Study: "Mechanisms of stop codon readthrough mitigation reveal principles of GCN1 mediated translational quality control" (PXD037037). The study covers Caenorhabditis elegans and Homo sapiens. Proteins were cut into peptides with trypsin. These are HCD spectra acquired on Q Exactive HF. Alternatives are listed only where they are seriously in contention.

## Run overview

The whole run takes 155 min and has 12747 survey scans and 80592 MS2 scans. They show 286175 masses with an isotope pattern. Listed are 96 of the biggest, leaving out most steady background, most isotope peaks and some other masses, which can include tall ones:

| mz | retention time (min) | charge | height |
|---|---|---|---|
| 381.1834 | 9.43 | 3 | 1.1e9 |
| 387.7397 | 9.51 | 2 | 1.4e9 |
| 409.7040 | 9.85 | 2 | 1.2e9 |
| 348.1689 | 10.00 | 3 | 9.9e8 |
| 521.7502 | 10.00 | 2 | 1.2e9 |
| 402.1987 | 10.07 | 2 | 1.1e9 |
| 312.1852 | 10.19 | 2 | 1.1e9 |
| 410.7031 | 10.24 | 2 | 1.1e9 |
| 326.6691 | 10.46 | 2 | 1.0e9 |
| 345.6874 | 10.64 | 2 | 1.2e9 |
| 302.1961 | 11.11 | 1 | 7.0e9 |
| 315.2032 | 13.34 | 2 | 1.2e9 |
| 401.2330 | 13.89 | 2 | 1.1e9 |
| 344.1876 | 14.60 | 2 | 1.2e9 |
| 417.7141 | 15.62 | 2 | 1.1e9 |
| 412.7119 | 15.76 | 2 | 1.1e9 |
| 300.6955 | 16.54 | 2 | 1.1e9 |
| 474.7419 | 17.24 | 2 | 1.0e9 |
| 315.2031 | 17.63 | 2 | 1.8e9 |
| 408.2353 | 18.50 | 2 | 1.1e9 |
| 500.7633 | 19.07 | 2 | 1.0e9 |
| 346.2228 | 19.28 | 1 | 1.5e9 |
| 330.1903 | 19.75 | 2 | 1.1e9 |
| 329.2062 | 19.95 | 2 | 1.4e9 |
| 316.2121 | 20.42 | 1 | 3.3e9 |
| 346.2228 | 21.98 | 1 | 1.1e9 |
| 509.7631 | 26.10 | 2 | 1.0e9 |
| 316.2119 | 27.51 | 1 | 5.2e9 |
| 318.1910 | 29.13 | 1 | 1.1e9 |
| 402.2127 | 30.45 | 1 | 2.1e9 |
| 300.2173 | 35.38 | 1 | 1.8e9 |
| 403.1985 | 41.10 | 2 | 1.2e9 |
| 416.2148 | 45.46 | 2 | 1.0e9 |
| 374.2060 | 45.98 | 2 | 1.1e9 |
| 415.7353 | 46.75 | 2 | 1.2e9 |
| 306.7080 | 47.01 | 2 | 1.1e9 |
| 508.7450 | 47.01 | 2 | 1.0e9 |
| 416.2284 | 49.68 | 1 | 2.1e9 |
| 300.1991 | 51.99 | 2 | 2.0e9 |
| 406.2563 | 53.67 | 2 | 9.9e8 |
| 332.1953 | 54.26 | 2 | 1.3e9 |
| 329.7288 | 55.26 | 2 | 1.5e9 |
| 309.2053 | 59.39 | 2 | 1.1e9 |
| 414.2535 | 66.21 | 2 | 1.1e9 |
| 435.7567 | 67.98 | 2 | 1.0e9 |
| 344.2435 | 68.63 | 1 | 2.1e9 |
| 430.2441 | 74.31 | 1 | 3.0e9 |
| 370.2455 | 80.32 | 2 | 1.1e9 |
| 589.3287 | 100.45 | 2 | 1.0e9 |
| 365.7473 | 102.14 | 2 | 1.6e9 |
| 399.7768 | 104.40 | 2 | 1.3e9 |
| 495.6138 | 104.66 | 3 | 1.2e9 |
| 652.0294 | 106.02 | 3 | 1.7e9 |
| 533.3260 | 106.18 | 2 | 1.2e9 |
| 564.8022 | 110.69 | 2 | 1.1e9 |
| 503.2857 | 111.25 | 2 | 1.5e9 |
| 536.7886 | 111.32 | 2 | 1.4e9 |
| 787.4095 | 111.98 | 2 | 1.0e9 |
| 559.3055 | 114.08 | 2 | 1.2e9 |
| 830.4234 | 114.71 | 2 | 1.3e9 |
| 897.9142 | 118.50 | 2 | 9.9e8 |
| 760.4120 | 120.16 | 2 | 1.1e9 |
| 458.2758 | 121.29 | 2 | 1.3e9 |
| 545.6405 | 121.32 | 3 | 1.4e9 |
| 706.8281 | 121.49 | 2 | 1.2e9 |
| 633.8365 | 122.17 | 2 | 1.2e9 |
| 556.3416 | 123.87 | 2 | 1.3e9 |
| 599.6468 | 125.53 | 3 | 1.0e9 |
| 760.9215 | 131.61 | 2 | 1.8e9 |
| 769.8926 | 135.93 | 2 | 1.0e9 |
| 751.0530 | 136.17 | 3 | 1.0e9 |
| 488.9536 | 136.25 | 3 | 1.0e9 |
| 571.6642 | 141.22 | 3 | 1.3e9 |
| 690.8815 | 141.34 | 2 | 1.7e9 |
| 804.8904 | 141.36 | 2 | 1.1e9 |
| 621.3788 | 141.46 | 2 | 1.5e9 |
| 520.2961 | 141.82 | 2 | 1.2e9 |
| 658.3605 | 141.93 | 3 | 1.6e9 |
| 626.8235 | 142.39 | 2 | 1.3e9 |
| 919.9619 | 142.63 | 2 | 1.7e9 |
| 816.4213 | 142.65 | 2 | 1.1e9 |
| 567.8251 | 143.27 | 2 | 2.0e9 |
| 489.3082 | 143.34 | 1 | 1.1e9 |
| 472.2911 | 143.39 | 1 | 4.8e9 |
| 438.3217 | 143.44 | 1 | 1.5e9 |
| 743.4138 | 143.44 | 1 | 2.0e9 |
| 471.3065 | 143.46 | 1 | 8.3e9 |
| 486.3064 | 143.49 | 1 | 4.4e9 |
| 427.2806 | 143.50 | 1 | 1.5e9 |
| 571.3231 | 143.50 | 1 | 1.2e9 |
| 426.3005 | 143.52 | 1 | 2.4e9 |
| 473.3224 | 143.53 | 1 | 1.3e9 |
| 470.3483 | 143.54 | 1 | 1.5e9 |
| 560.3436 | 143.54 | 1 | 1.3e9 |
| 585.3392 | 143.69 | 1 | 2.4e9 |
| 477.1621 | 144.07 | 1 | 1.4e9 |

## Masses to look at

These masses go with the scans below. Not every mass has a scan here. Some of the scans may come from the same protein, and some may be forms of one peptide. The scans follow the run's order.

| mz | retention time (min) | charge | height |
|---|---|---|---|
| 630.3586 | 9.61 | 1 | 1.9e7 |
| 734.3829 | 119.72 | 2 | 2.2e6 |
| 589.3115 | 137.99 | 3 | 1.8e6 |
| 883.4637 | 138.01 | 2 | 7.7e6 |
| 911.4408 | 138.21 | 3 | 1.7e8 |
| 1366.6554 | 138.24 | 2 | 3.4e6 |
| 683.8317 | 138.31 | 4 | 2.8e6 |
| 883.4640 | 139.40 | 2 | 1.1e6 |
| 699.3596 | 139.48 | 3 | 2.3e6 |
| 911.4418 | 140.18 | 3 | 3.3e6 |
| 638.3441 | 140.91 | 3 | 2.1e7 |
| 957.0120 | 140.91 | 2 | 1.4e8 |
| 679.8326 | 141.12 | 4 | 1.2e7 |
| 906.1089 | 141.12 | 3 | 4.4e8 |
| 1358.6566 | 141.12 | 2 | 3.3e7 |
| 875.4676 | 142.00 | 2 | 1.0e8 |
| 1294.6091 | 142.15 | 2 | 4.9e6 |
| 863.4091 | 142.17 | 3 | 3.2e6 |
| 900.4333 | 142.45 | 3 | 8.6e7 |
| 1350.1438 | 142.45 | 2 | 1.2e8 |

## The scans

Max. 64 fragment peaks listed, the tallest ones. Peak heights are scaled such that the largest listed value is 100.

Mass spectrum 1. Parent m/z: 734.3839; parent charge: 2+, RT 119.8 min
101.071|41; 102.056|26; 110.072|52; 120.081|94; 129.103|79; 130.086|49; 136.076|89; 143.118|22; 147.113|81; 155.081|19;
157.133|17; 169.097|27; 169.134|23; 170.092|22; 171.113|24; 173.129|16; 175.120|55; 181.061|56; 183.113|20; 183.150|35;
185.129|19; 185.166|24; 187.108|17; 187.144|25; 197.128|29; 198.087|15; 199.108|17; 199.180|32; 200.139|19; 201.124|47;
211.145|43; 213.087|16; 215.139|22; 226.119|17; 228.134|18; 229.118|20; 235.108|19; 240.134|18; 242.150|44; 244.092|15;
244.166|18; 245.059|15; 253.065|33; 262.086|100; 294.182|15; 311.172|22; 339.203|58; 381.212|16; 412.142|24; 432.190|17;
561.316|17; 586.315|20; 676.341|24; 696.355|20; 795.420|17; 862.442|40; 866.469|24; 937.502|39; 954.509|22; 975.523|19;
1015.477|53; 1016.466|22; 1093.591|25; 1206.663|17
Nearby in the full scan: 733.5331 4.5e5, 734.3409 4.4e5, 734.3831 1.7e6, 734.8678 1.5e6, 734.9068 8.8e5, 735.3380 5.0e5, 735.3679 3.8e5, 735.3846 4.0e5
Peaks accounted for: imm(F) at 120.081 | y1-H2O at 129.103 | y1-NH3 at 130.086 | y1 at 147.113 | b2-CH4SO at 198.087 | internal GVA at 228.134 | internal VAA at 242.150 | b2-NH3 at 245.059 | b2 at 262.086 | y2 at 294.182 | b3-CH4SO at 311.172 | y3 at 381.212 | b4 at 432.190 | y6 at 696.355 | y7 at 795.420 | y8 at 866.469 | y9 at 937.502 | y11 at 1093.591 | y12 at 1206.663
Call: NM[+15.9949]LGVAAVTDVSFK
Confidence: very strong
Protein: Large ribosomal subunit protein uL10 (rplp-0, Q93572)

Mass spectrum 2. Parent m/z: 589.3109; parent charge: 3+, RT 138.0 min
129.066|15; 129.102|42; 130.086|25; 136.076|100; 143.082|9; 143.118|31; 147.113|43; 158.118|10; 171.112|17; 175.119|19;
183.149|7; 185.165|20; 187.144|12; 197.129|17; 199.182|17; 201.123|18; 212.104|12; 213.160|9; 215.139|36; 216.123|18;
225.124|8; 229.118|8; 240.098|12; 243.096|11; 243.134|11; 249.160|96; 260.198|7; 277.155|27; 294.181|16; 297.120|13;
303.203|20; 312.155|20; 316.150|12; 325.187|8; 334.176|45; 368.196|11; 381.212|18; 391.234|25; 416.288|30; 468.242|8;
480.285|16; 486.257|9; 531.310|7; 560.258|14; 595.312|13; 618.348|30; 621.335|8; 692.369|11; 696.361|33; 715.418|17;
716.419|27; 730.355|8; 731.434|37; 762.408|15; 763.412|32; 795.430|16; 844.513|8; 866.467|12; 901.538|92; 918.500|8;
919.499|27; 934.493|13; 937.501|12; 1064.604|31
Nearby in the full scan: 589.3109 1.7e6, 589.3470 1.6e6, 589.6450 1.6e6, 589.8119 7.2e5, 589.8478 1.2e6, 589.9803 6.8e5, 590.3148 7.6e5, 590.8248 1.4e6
Relative to scan 1, this peptide measures about 298.16 Da heavier. Recurring here: scan 1's y1, y2, y3, y6, y7, y8 and y9. Shifted by that mass: scan 1's b2 to 560.258 (b5 here), b4 to 730.355 (b7 here).
Peaks accounted for: y1-H2O at 129.102 | y1-NH3 at 130.086 | a2 at 143.118 | y1 at 147.113 | b2 at 171.112 | y2-NH3 at 277.155 | y2 at 294.181 | internal VTD at 316.150 | internal VSF at 334.176 | y3 at 381.212 | y4 at 480.285 | b5 at 560.258 | y5 at 595.312 | y6 at 696.361 | b7 at 730.355 | y7 at 795.430 | y8 at 866.467 | y9-H2O at 919.499 | y9 at 937.501
Call: GLQNM[+15.9949]LGVAAVTDVSFK
Confidence: very strong
Protein: Large ribosomal subunit protein uL10 (rplp-0, Q93572)

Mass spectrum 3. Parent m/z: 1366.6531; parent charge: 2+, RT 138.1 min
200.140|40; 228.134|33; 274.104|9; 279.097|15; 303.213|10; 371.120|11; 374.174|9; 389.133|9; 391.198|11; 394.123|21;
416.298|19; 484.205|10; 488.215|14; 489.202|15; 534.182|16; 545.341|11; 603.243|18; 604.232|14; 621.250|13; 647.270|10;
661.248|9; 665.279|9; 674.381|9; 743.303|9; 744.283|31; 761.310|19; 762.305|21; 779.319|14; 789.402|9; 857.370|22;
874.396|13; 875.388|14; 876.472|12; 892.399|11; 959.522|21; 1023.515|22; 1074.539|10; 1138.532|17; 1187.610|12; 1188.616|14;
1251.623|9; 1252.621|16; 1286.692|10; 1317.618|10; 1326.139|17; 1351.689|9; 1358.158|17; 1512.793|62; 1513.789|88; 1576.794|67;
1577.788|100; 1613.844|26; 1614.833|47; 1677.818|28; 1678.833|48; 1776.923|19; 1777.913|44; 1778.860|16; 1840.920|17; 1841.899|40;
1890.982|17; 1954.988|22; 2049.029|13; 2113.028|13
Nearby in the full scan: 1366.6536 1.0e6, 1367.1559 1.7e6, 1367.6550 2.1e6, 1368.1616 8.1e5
Peaks accounted for: a2 at 200.140 | b2 at 228.134 | internal DGT at 274.104 | y2 at 303.213 | b3-NH3 at 374.174 | internal DDGT at 389.133 | b3 at 391.198 | internal YDD at 394.123 | y3 at 416.298 | b4-H2O at 488.215 | b4-NH3 at 489.202 | y4 at 545.341 | b5-H2O at 603.243 | b5-NH3 at 604.232 | b5 at 621.250 | b6-NH3 at 661.248 | y5 at 674.381 | b7-H2O at 761.310 | b7 at 779.319 | b8-H2O at 874.396 | b8-NH3 at 875.388 | y7 at 876.472 | b8 at 892.399 | y8 at 1023.515 | y9-CH4SO at 1074.539 | y9 at 1138.532 | y10 at 1251.623 | y11-CH4SO at 1286.692 | y13-CH4SO at 1512.793 | y13-CH4SO 13C at 1513.789 | y13 at 1576.794 | y13 13C at 1577.788 | y14-CH4SO at 1613.844 | y14-CH4SO 13C at 1614.833 | y14 at 1677.818 | y14 13C at 1678.833 | y15 at 1840.920
Call: QVYDDGTLYTPEVLDM[+15.9949]TTEELRK
Confidence: very strong
Protein: Large ribosomal subunit protein uL10 (rplp-0, Q93572)

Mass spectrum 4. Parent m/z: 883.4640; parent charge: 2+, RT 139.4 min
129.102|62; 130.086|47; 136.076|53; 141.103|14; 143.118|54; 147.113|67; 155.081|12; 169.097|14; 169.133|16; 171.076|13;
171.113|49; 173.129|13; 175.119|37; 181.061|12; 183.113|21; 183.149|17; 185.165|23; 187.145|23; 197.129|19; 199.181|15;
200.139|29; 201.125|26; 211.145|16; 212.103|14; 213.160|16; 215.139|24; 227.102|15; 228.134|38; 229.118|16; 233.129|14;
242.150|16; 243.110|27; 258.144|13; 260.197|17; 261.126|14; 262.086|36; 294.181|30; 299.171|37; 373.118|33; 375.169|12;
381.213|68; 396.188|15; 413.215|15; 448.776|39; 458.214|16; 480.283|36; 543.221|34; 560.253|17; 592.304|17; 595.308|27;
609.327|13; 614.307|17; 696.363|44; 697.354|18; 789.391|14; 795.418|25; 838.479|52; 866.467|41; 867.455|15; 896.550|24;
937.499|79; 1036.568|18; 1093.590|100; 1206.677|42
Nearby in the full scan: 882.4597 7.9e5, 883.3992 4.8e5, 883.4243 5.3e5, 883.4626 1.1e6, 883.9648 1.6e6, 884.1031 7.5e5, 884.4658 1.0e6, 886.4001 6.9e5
Same neutral mass as scan 2, at another charge. Recurring here: scan 2's y2, y3, y4, y5, y6, y7, y8 and y9.
Peaks accounted for: y1-H2O at 129.102 | y1-NH3 at 130.086 | a2 at 143.118 | y1 at 147.113 | b2 at 171.113 | internal VT-CO at 173.129 | internal VT-H2O at 183.113 | internal VT at 201.125 | internal GVA at 228.134 | internal LQ at 242.150 | internal QN at 243.110 | internal M[+15.9949]L at 261.126 | internal NM[+15.9949] at 262.086 | y2 at 294.181 | b3 at 299.171 | internal NM[+15.9949]L at 375.169 | y3 at 381.213 | b4-NH3 at 396.188 | b4 at 413.215 | y4 at 480.283 | b5-NH3 at 543.221 | b5 at 560.253 | y5 at 595.308 | y6 at 696.363 | y7 at 795.418 | y8 at 866.467 | y9 at 937.499 | y10 at 1036.568 | y11 at 1093.590 | y12 at 1206.677
Call: GLQNM[+15.9949]LGVAAVTDVSFK
Confidence: very strong
Protein: Large ribosomal subunit protein uL10 (rplp-0, Q93572)

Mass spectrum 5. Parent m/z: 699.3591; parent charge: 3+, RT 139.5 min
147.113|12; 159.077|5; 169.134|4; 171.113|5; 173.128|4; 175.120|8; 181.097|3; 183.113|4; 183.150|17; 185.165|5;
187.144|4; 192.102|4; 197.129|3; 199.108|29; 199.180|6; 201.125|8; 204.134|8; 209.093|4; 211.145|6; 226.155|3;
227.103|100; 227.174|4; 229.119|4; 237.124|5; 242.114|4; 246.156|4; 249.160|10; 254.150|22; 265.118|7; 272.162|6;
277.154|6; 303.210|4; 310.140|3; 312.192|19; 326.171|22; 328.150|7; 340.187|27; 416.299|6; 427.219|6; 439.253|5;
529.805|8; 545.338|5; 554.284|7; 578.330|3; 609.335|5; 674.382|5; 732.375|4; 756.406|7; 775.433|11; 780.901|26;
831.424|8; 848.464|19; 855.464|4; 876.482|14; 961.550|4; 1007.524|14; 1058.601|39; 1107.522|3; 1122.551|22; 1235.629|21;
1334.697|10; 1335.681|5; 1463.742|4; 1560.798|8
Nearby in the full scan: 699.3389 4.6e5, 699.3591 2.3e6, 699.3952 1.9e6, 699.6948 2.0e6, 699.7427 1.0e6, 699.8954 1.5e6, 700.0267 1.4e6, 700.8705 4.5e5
Compared with scan 3, this peptide measures about 636.24 Da lighter. The peaks in common include scan 3's y2, y3, y4, y5 and y7.
Peaks accounted for: y1 at 147.113 | b2 at 159.077 | b3-H2O at 254.150 | b3 at 272.162 | y2 at 303.210 | internal TPE-H2O at 310.140 | internal PEV at 326.171 | internal TPE at 328.150 | y3 at 416.299 | internal TPEV at 427.219 | internal PEVL at 439.253 | y4 at 545.338 | internal PEVLD at 554.284 | y5 at 674.382 | y12²⁺ at 732.375 | y6 at 775.433 | y13²⁺ at 780.901 | y14²⁺ at 831.424 | y7 at 876.482 | y8 at 1007.524 | y9 at 1122.551 | y10 at 1235.629 | y11 at 1334.697 | y12 at 1463.742 | y13 at 1560.798
Call: GTLYTPEVLDMTTEELRK
Confidence: very strong
Protein: Large ribosomal subunit protein uL10 (rplp-0, Q93572)

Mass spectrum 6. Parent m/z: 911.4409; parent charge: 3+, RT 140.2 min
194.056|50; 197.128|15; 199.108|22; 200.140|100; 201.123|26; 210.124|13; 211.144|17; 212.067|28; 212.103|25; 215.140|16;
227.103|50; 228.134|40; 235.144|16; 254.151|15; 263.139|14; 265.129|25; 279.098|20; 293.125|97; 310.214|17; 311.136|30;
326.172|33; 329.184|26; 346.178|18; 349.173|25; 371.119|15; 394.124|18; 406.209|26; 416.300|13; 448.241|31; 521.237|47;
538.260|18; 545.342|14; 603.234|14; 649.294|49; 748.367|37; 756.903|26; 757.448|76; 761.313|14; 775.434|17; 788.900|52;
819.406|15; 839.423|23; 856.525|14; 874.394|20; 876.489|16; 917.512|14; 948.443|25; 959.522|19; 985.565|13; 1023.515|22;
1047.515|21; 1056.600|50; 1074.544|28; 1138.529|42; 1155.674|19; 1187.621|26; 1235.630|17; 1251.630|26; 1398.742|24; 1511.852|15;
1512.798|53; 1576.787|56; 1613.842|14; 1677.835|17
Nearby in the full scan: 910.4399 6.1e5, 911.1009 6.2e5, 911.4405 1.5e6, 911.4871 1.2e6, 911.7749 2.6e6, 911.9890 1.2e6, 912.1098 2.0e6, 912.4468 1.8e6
Same neutral mass as scan 3, in a different charge state, but 2 min later. The peaks in common include that scan's y3, y4, y7, y8, y9, y10, y13 and y14.
Peaks accounted for: a2 at 200.140 | b2-H2O at 210.124 | b2 at 228.134 | internal PEV at 326.172 | y5-NH3²⁺ at 329.184 | internal YDD at 394.124 | y3 at 416.300 | y4 at 545.342 | b5-H2O at 603.234 | y13-CH4SO²⁺ at 756.903 | b7-H2O at 761.313 | y6 at 775.434 | y13²⁺ at 788.900 | y14²⁺ at 839.423 | b8-H2O at 874.394 | y7 at 876.489 | y8-CH4SO at 959.522 | y8 at 1023.515 | y18-H2O²⁺ at 1047.515 | y9-CH4SO at 1074.544 | y9 at 1138.529 | y10-CH4SO at 1187.621 | y10 at 1251.630 | y13-CH4SO at 1512.798 | y13 at 1576.787 | y14-CH4SO at 1613.842 | y14 at 1677.835
Call: QVYDDGTLYTPEVLDM[+15.9949]TTEELRK
Confidence: strong
Protein: Large ribosomal subunit protein uL10 (rplp-0, Q93572)

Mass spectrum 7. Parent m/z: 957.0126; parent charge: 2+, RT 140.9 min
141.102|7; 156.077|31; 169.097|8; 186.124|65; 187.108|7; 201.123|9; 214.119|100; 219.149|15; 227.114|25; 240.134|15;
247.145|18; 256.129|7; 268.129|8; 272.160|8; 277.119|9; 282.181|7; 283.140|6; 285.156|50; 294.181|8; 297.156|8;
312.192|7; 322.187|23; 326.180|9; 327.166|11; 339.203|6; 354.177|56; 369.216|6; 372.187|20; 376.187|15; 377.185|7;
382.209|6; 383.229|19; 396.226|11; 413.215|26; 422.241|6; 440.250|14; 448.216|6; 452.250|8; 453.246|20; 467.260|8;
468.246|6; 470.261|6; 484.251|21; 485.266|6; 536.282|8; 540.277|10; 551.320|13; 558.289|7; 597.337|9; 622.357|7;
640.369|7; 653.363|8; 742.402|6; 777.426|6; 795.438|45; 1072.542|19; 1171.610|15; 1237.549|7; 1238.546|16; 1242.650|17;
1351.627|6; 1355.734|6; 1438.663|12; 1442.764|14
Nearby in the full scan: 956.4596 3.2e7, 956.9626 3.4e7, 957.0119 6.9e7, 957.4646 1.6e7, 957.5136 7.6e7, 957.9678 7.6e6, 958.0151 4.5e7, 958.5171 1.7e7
Peaks accounted for: y1 at 156.077 | internal SV-H2O at 169.097 | a2 at 186.124 | internal SV at 187.108 | internal SL at 201.123 | b2 at 214.119 | y2 at 227.114 | b3-NH3 at 268.129 | internal SLA at 272.160 | b3 at 285.156 | internal PTL-H2O at 294.181 | internal PTL at 312.192 | y3 at 326.180 | b4-H2O at 354.177 | b4 at 372.187 | internal PTLA at 383.229 | y4 at 413.215 | internal AVNY at 448.216 | b5-H2O at 453.246 | internal PTLAS at 470.261 | y5 at 484.251 | b6-H2O at 540.277 | b6 at 558.289 | y6 at 597.337 | b7-H2O at 653.363 | y8-H2O at 777.426 | y8 at 795.438 | y10 at 1072.542 | y11 at 1171.610 | y12 at 1242.650 | y13 at 1355.734 | y14 at 1442.764
Call: NVASVSLAVNYPTLASVAH
Confidence: very strong
Protein: Large ribosomal subunit protein uL10 (rplp-0, Q93572)

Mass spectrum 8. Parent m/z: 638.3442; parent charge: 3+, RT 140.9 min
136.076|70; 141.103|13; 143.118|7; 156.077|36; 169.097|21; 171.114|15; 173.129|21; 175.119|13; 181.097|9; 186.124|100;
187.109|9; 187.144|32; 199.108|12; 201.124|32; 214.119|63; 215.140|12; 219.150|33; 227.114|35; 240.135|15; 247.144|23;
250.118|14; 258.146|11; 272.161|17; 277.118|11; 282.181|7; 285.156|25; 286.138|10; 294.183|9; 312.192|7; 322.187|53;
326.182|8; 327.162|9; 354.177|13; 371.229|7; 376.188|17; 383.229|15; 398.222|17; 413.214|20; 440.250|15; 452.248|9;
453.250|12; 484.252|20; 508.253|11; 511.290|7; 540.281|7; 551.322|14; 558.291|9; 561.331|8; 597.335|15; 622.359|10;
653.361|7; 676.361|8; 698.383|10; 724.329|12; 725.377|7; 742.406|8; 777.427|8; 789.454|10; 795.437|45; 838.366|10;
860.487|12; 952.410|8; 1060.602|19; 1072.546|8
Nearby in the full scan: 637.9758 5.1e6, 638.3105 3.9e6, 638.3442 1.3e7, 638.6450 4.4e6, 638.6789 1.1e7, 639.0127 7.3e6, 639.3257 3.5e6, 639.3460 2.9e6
Same neutral mass as scan 7, at another charge and at about the same time. The peaks in common include scan 7's y1, y2, y3, y4, y5, y6, y8 and y10.
Peaks accounted for: imm(Y) at 136.076 | internal VA-CO at 143.118 | y1 at 156.077 | internal SV-H2O at 169.097 | internal VA at 171.114 | internal SL-CO at 173.129 | internal PT-H2O at 181.097 | a2 at 186.124 | internal SV at 187.109 | internal TL-CO at 187.144 | internal PT at 199.108 | internal SL at 201.124 | b2 at 214.119 | internal TL at 215.140 | y2 at 227.114 | internal VAS-H2O at 240.135 | internal VAS at 258.146 | internal SLA at 272.161 | b3 at 285.156 | internal PTL-H2O at 294.183 | internal PTL at 312.192 | y3 at 326.182 | b4-H2O at 354.177 | internal VSLA at 371.229 | internal PTLA at 383.229 | y8²⁺ at 398.222 | y4 at 413.214 | b5-H2O at 453.250 | y5 at 484.252 | b6-H2O at 540.281 | b6 at 558.291 | y6 at 597.335 | b7-H2O at 653.361 | y7 at 698.383 | b8-NH3 at 725.377 | b8 at 742.406 | y8-H2O at 777.427 | y8 at 795.437 | y10 at 1072.546
Call: NVASVSLAVNYPTLASVAH
Confidence: very strong
Protein: Large ribosomal subunit protein uL10 (rplp-0, Q93572)

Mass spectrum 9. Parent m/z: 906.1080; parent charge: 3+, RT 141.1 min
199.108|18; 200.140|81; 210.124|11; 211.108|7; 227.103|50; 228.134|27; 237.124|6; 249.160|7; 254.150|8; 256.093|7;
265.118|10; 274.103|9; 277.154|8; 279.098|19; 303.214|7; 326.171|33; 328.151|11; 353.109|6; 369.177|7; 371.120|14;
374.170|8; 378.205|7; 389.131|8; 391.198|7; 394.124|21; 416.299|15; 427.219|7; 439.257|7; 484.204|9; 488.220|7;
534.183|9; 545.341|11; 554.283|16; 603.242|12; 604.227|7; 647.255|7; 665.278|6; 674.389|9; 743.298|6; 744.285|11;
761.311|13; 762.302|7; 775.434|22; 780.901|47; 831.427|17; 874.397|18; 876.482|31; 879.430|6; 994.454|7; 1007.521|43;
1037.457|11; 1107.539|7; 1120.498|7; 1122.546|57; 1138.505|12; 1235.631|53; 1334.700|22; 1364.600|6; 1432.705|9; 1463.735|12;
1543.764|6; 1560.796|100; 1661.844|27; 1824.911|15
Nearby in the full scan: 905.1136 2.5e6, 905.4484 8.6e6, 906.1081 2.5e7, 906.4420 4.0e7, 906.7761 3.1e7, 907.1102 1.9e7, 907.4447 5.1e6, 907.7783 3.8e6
Compared with scan 3, the neutral mass is about 15.99 Da lighter. The peaks in common include scan 3's b2, b3, y2, y3, y4, y5 and y7. Shifted by that mass: scan 3's y8 to 1007.521, y9 to 1122.546, y10 to 1235.631, y13 to 1560.796, y14 to 1661.844.
Peaks accounted for: internal TP at 199.108 | a2 at 200.140 | b2-H2O at 210.124 | b2-NH3 at 211.108 | internal PE at 227.103 | b2 at 228.134 | internal YT-CO at 237.124 | internal LY-CO at 249.160 | internal DGT-H2O at 256.093 | internal YT at 265.118 | internal DGT at 274.103 | internal LY at 277.154 | internal YD at 279.098 | y2 at 303.214 | internal PEV at 326.171 | internal TPE at 328.151 | b3-NH3 at 374.170 | internal TLY at 378.205 | internal DDGT at 389.131 | b3 at 391.198 | internal YDD at 394.124 | y3 at 416.299 | internal TPEV at 427.219 | internal PEVL at 439.257 | b4-H2O at 488.220 | y4 at 545.341 | internal PEVLD at 554.283 | b5-H2O at 603.242 | b5-NH3 at 604.227 | y5 at 674.389 | b7-H2O at 761.311 | b7-NH3 at 762.302 | y6 at 775.434 | y13²⁺ at 780.901 | y14²⁺ at 831.427 | b8-H2O at 874.397 | y7 at 876.482 | y8 at 1007.521 | b9-H2O at 1037.457 | y9 at 1122.546 | b10-H2O at 1138.505 | y10 at 1235.631 | y11 at 1334.700 | b12-H2O at 1364.600 | y12 at 1463.735 | y13-NH3 at 1543.764 | y13 at 1560.796 | y14 at 1661.844 | y15 at 1824.911
Call: QVYDDGTLYTPEVLDMTTEELRK
Confidence: very strong
Protein: Large ribosomal subunit protein uL10 (rplp-0, Q93572)

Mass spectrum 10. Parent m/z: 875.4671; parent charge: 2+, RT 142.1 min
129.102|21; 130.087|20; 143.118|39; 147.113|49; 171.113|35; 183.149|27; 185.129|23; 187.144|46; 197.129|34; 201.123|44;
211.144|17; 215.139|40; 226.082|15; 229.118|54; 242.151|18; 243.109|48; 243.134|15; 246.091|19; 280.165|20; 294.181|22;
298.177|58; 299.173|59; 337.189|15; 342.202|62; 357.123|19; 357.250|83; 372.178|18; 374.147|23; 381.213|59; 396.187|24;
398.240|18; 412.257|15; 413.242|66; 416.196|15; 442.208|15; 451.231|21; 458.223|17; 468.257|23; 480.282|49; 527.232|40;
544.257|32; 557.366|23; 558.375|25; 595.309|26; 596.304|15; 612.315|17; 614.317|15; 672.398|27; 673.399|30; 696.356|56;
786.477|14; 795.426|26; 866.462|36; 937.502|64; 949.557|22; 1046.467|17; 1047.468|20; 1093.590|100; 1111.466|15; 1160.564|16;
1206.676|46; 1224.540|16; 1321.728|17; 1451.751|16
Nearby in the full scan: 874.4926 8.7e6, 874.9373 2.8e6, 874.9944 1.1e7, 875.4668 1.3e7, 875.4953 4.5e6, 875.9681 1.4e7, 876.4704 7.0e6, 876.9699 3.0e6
Against scan 2, the neutral mass is about 15.99 Da lighter. The peaks in common include that scan's y2, y3, y4, y5, y6, y7, y8 and y9. Moved by the same mass: that scan's b5 to 544.257.
Peaks accounted for: y1-H2O at 129.102 | y1-NH3 at 130.087 | a2 at 143.118 | y1 at 147.113 | b2 at 171.113 | internal VAA at 242.151 | y2 at 294.181 | b3 at 299.173 | internal QNM at 374.147 | y3 at 381.213 | b4-NH3 at 396.187 | internal NMLG at 416.196 | y4 at 480.282 | b5-NH3 at 527.232 | b5 at 544.257 | y5 at 595.309 | y6 at 696.356 | y7 at 795.426 | y8 at 866.462 | y9 at 937.502 | y11 at 1093.590 | y12 at 1206.676 | y14 at 1451.751
Call: GLQNMLGVAAVTDVSFK
Confidence: very strong
Protein: Large ribosomal subunit protein uL10 (rplp-0, Q93572)

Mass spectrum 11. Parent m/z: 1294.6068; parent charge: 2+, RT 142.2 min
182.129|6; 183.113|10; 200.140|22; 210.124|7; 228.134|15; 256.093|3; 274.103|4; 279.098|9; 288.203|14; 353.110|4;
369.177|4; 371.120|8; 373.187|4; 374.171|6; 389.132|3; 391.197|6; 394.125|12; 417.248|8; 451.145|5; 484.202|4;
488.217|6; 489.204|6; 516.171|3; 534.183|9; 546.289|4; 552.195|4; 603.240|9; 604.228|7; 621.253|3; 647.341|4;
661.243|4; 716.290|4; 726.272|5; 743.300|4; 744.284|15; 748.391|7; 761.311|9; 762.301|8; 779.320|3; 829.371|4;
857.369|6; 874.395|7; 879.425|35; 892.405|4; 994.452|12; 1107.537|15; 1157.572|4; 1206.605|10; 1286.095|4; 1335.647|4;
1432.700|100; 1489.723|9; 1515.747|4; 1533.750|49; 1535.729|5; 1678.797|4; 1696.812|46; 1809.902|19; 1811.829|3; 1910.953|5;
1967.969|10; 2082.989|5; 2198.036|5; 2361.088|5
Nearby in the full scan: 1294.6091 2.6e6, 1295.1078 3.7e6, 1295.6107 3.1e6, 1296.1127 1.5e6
Compared with scan 9, the neutral mass is about 128.10 Da lighter. Recurring here: that scan's b2 and b3. Shifted by that mass: that scan's y3 to 288.203 (y2 here), y4 to 417.248 (y3 here), y5 to 546.289 (y4 here), y6 to 647.341 (y5 here), y7 to 748.391 (y6 here).
Peaks accounted for: a2 at 200.140 | b2-H2O at 210.124 | b2 at 228.134 | internal DGT-H2O at 256.093 | internal DGT at 274.103 | internal YD at 279.098 | y2 at 288.203 | b3-H2O at 373.187 | b3-NH3 at 374.171 | internal DDGT at 389.132 | b3 at 391.197 | internal YDD at 394.125 | y3 at 417.248 | internal YDDG at 451.145 | b4-H2O at 488.217 | b4-NH3 at 489.204 | y4 at 546.289 | b5-H2O at 603.240 | b5-NH3 at 604.228 | b5 at 621.253 | y5 at 647.341 | b6-NH3 at 661.243 | y6 at 748.391 | b7-H2O at 761.311 | b7-NH3 at 762.301 | b7 at 779.320 | b8-H2O at 874.395 | y7 at 879.425 | b8 at 892.405 | y8 at 994.452 | y9 at 1107.537 | y10 at 1206.605 | precursor-NH3²⁺ at 1286.095 | y11 at 1335.647 | y12 at 1432.700 | y13-H2O at 1515.747 | y13 at 1533.750 | y14-H2O at 1678.797 | y14 at 1696.812 | y15 at 1809.902 | y16 at 1910.953 | y17 at 1967.969 | y18 at 2082.989 | y19 at 2198.036 | y20 at 2361.088
Call: QVYDDGTLYTPEVLDMTTEELR
Confidence: very strong
Protein: Large ribosomal subunit protein uL10 (rplp-0, Q93572)

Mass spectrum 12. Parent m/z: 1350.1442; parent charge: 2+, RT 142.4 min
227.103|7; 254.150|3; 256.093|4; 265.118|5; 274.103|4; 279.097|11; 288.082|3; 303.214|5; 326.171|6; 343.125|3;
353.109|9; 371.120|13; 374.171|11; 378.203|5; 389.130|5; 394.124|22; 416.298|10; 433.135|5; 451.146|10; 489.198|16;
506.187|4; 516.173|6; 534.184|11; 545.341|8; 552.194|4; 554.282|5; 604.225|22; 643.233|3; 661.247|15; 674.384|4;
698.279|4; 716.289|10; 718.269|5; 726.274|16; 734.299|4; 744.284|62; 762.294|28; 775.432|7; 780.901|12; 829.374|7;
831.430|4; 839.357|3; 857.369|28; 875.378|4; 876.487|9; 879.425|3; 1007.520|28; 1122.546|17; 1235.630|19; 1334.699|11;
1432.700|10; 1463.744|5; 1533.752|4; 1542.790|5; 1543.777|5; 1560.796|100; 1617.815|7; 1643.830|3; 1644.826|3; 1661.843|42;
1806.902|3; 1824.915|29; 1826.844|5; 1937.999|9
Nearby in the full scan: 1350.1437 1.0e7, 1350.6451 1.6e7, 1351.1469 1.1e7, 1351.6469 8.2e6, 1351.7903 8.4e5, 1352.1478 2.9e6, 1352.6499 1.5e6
Compared with scan 9, this peptide measures about 17.03 Da lighter. Shared peaks include scan 9's y10, y11, y12, y13, y13²⁺, y14, y14²⁺ and y15. Moved by the same mass: scan 9's b3 to 374.171.
Peaks accounted for: internal PE at 227.103 | internal DGT-H2O at 256.093 | internal YT at 265.118 | internal DGT at 274.103 | internal YD at 279.097 | internal DDG at 288.082 | y2 at 303.214 | internal PEV at 326.171 | b3 at 374.171 | internal TLY at 378.203 | internal DDGT at 389.130 | internal YDD at 394.124 | y3 at 416.298 | internal YDDG at 451.146 | b4 at 489.198 | y4 at 545.341 | internal PEVLD at 554.282 | b5 at 604.225 | b6-H2O at 643.233 | b6 at 661.247 | y5 at 674.384 | a7 at 734.299 | b7-H2O at 744.284 | b7 at 762.294 | y6 at 775.432 | y13²⁺ at 780.901 | y14²⁺ at 831.430 | b8-H2O at 857.369 | b8 at 875.378 | y7 at 876.487 | y8 at 1007.520 | y9 at 1122.546 | y10 at 1235.630 | y11 at 1334.699 | y12 at 1463.744 | y13-H2O at 1542.790 | y13-NH3 at 1543.777 | y13 at 1560.796 | y14-H2O at 1643.830 | y14-NH3 at 1644.826 | y14 at 1661.843 | y15-H2O at 1806.902 | y15 at 1824.915 | y16 at 1937.999
Call: [-17.0265]-QVYDDGTLYTPEVLDMTTEELRK
Confidence: very strong
Protein: Large ribosomal subunit protein uL10 (rplp-0, Q93572)

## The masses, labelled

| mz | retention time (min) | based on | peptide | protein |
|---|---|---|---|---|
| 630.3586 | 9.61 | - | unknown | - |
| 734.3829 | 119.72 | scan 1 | NM[+15.9949]LGVAAVTDVSFK | rplp-0 |
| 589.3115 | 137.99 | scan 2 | GLQNM[+15.9949]LGVAAVTDVSFK | rplp-0 |
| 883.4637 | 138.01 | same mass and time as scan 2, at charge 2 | GLQNM[+15.9949]LGVAAVTDVSFK | rplp-0 |
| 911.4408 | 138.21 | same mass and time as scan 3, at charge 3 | QVYDDGTLYTPEVLDM[+15.9949]TTEELRK | rplp-0 |
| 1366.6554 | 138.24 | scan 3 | QVYDDGTLYTPEVLDM[+15.9949]TTEELRK | rplp-0 |
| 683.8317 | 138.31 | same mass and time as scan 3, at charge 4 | QVYDDGTLYTPEVLDM[+15.9949]TTEELRK | rplp-0 |
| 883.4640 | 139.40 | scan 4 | GLQNM[+15.9949]LGVAAVTDVSFK | rplp-0 |
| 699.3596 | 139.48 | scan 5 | GTLYTPEVLDMTTEELRK | rplp-0 |
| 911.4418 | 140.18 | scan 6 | QVYDDGTLYTPEVLDM[+15.9949]TTEELRK | rplp-0 |
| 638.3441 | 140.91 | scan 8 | NVASVSLAVNYPTLASVAH | rplp-0 |
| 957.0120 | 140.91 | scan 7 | NVASVSLAVNYPTLASVAH | rplp-0 |
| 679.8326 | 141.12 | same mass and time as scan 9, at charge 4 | QVYDDGTLYTPEVLDMTTEELRK | rplp-0 |
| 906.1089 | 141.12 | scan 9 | QVYDDGTLYTPEVLDMTTEELRK | rplp-0 |
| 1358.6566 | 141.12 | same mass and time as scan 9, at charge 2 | QVYDDGTLYTPEVLDMTTEELRK | rplp-0 |
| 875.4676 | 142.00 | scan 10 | GLQNMLGVAAVTDVSFK | rplp-0 |
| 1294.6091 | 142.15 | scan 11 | QVYDDGTLYTPEVLDMTTEELR | rplp-0 |
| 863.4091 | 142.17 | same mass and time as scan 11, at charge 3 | QVYDDGTLYTPEVLDMTTEELR | rplp-0 |
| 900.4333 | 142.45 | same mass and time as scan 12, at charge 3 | [-17.0265]-QVYDDGTLYTPEVLDMTTEELRK | rplp-0 |
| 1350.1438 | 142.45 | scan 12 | [-17.0265]-QVYDDGTLYTPEVLDMTTEELRK | rplp-0 |

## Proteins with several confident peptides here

- Scans 1, 2, 3, 4, 5, 6, 7, 8, 9, 10, 11 and 12: 6 peptides of Large ribosomal subunit protein uL10 (rplp-0, Q93572). These scans cover residues 191-213, 221-239 and 244-260 of its 312 residues.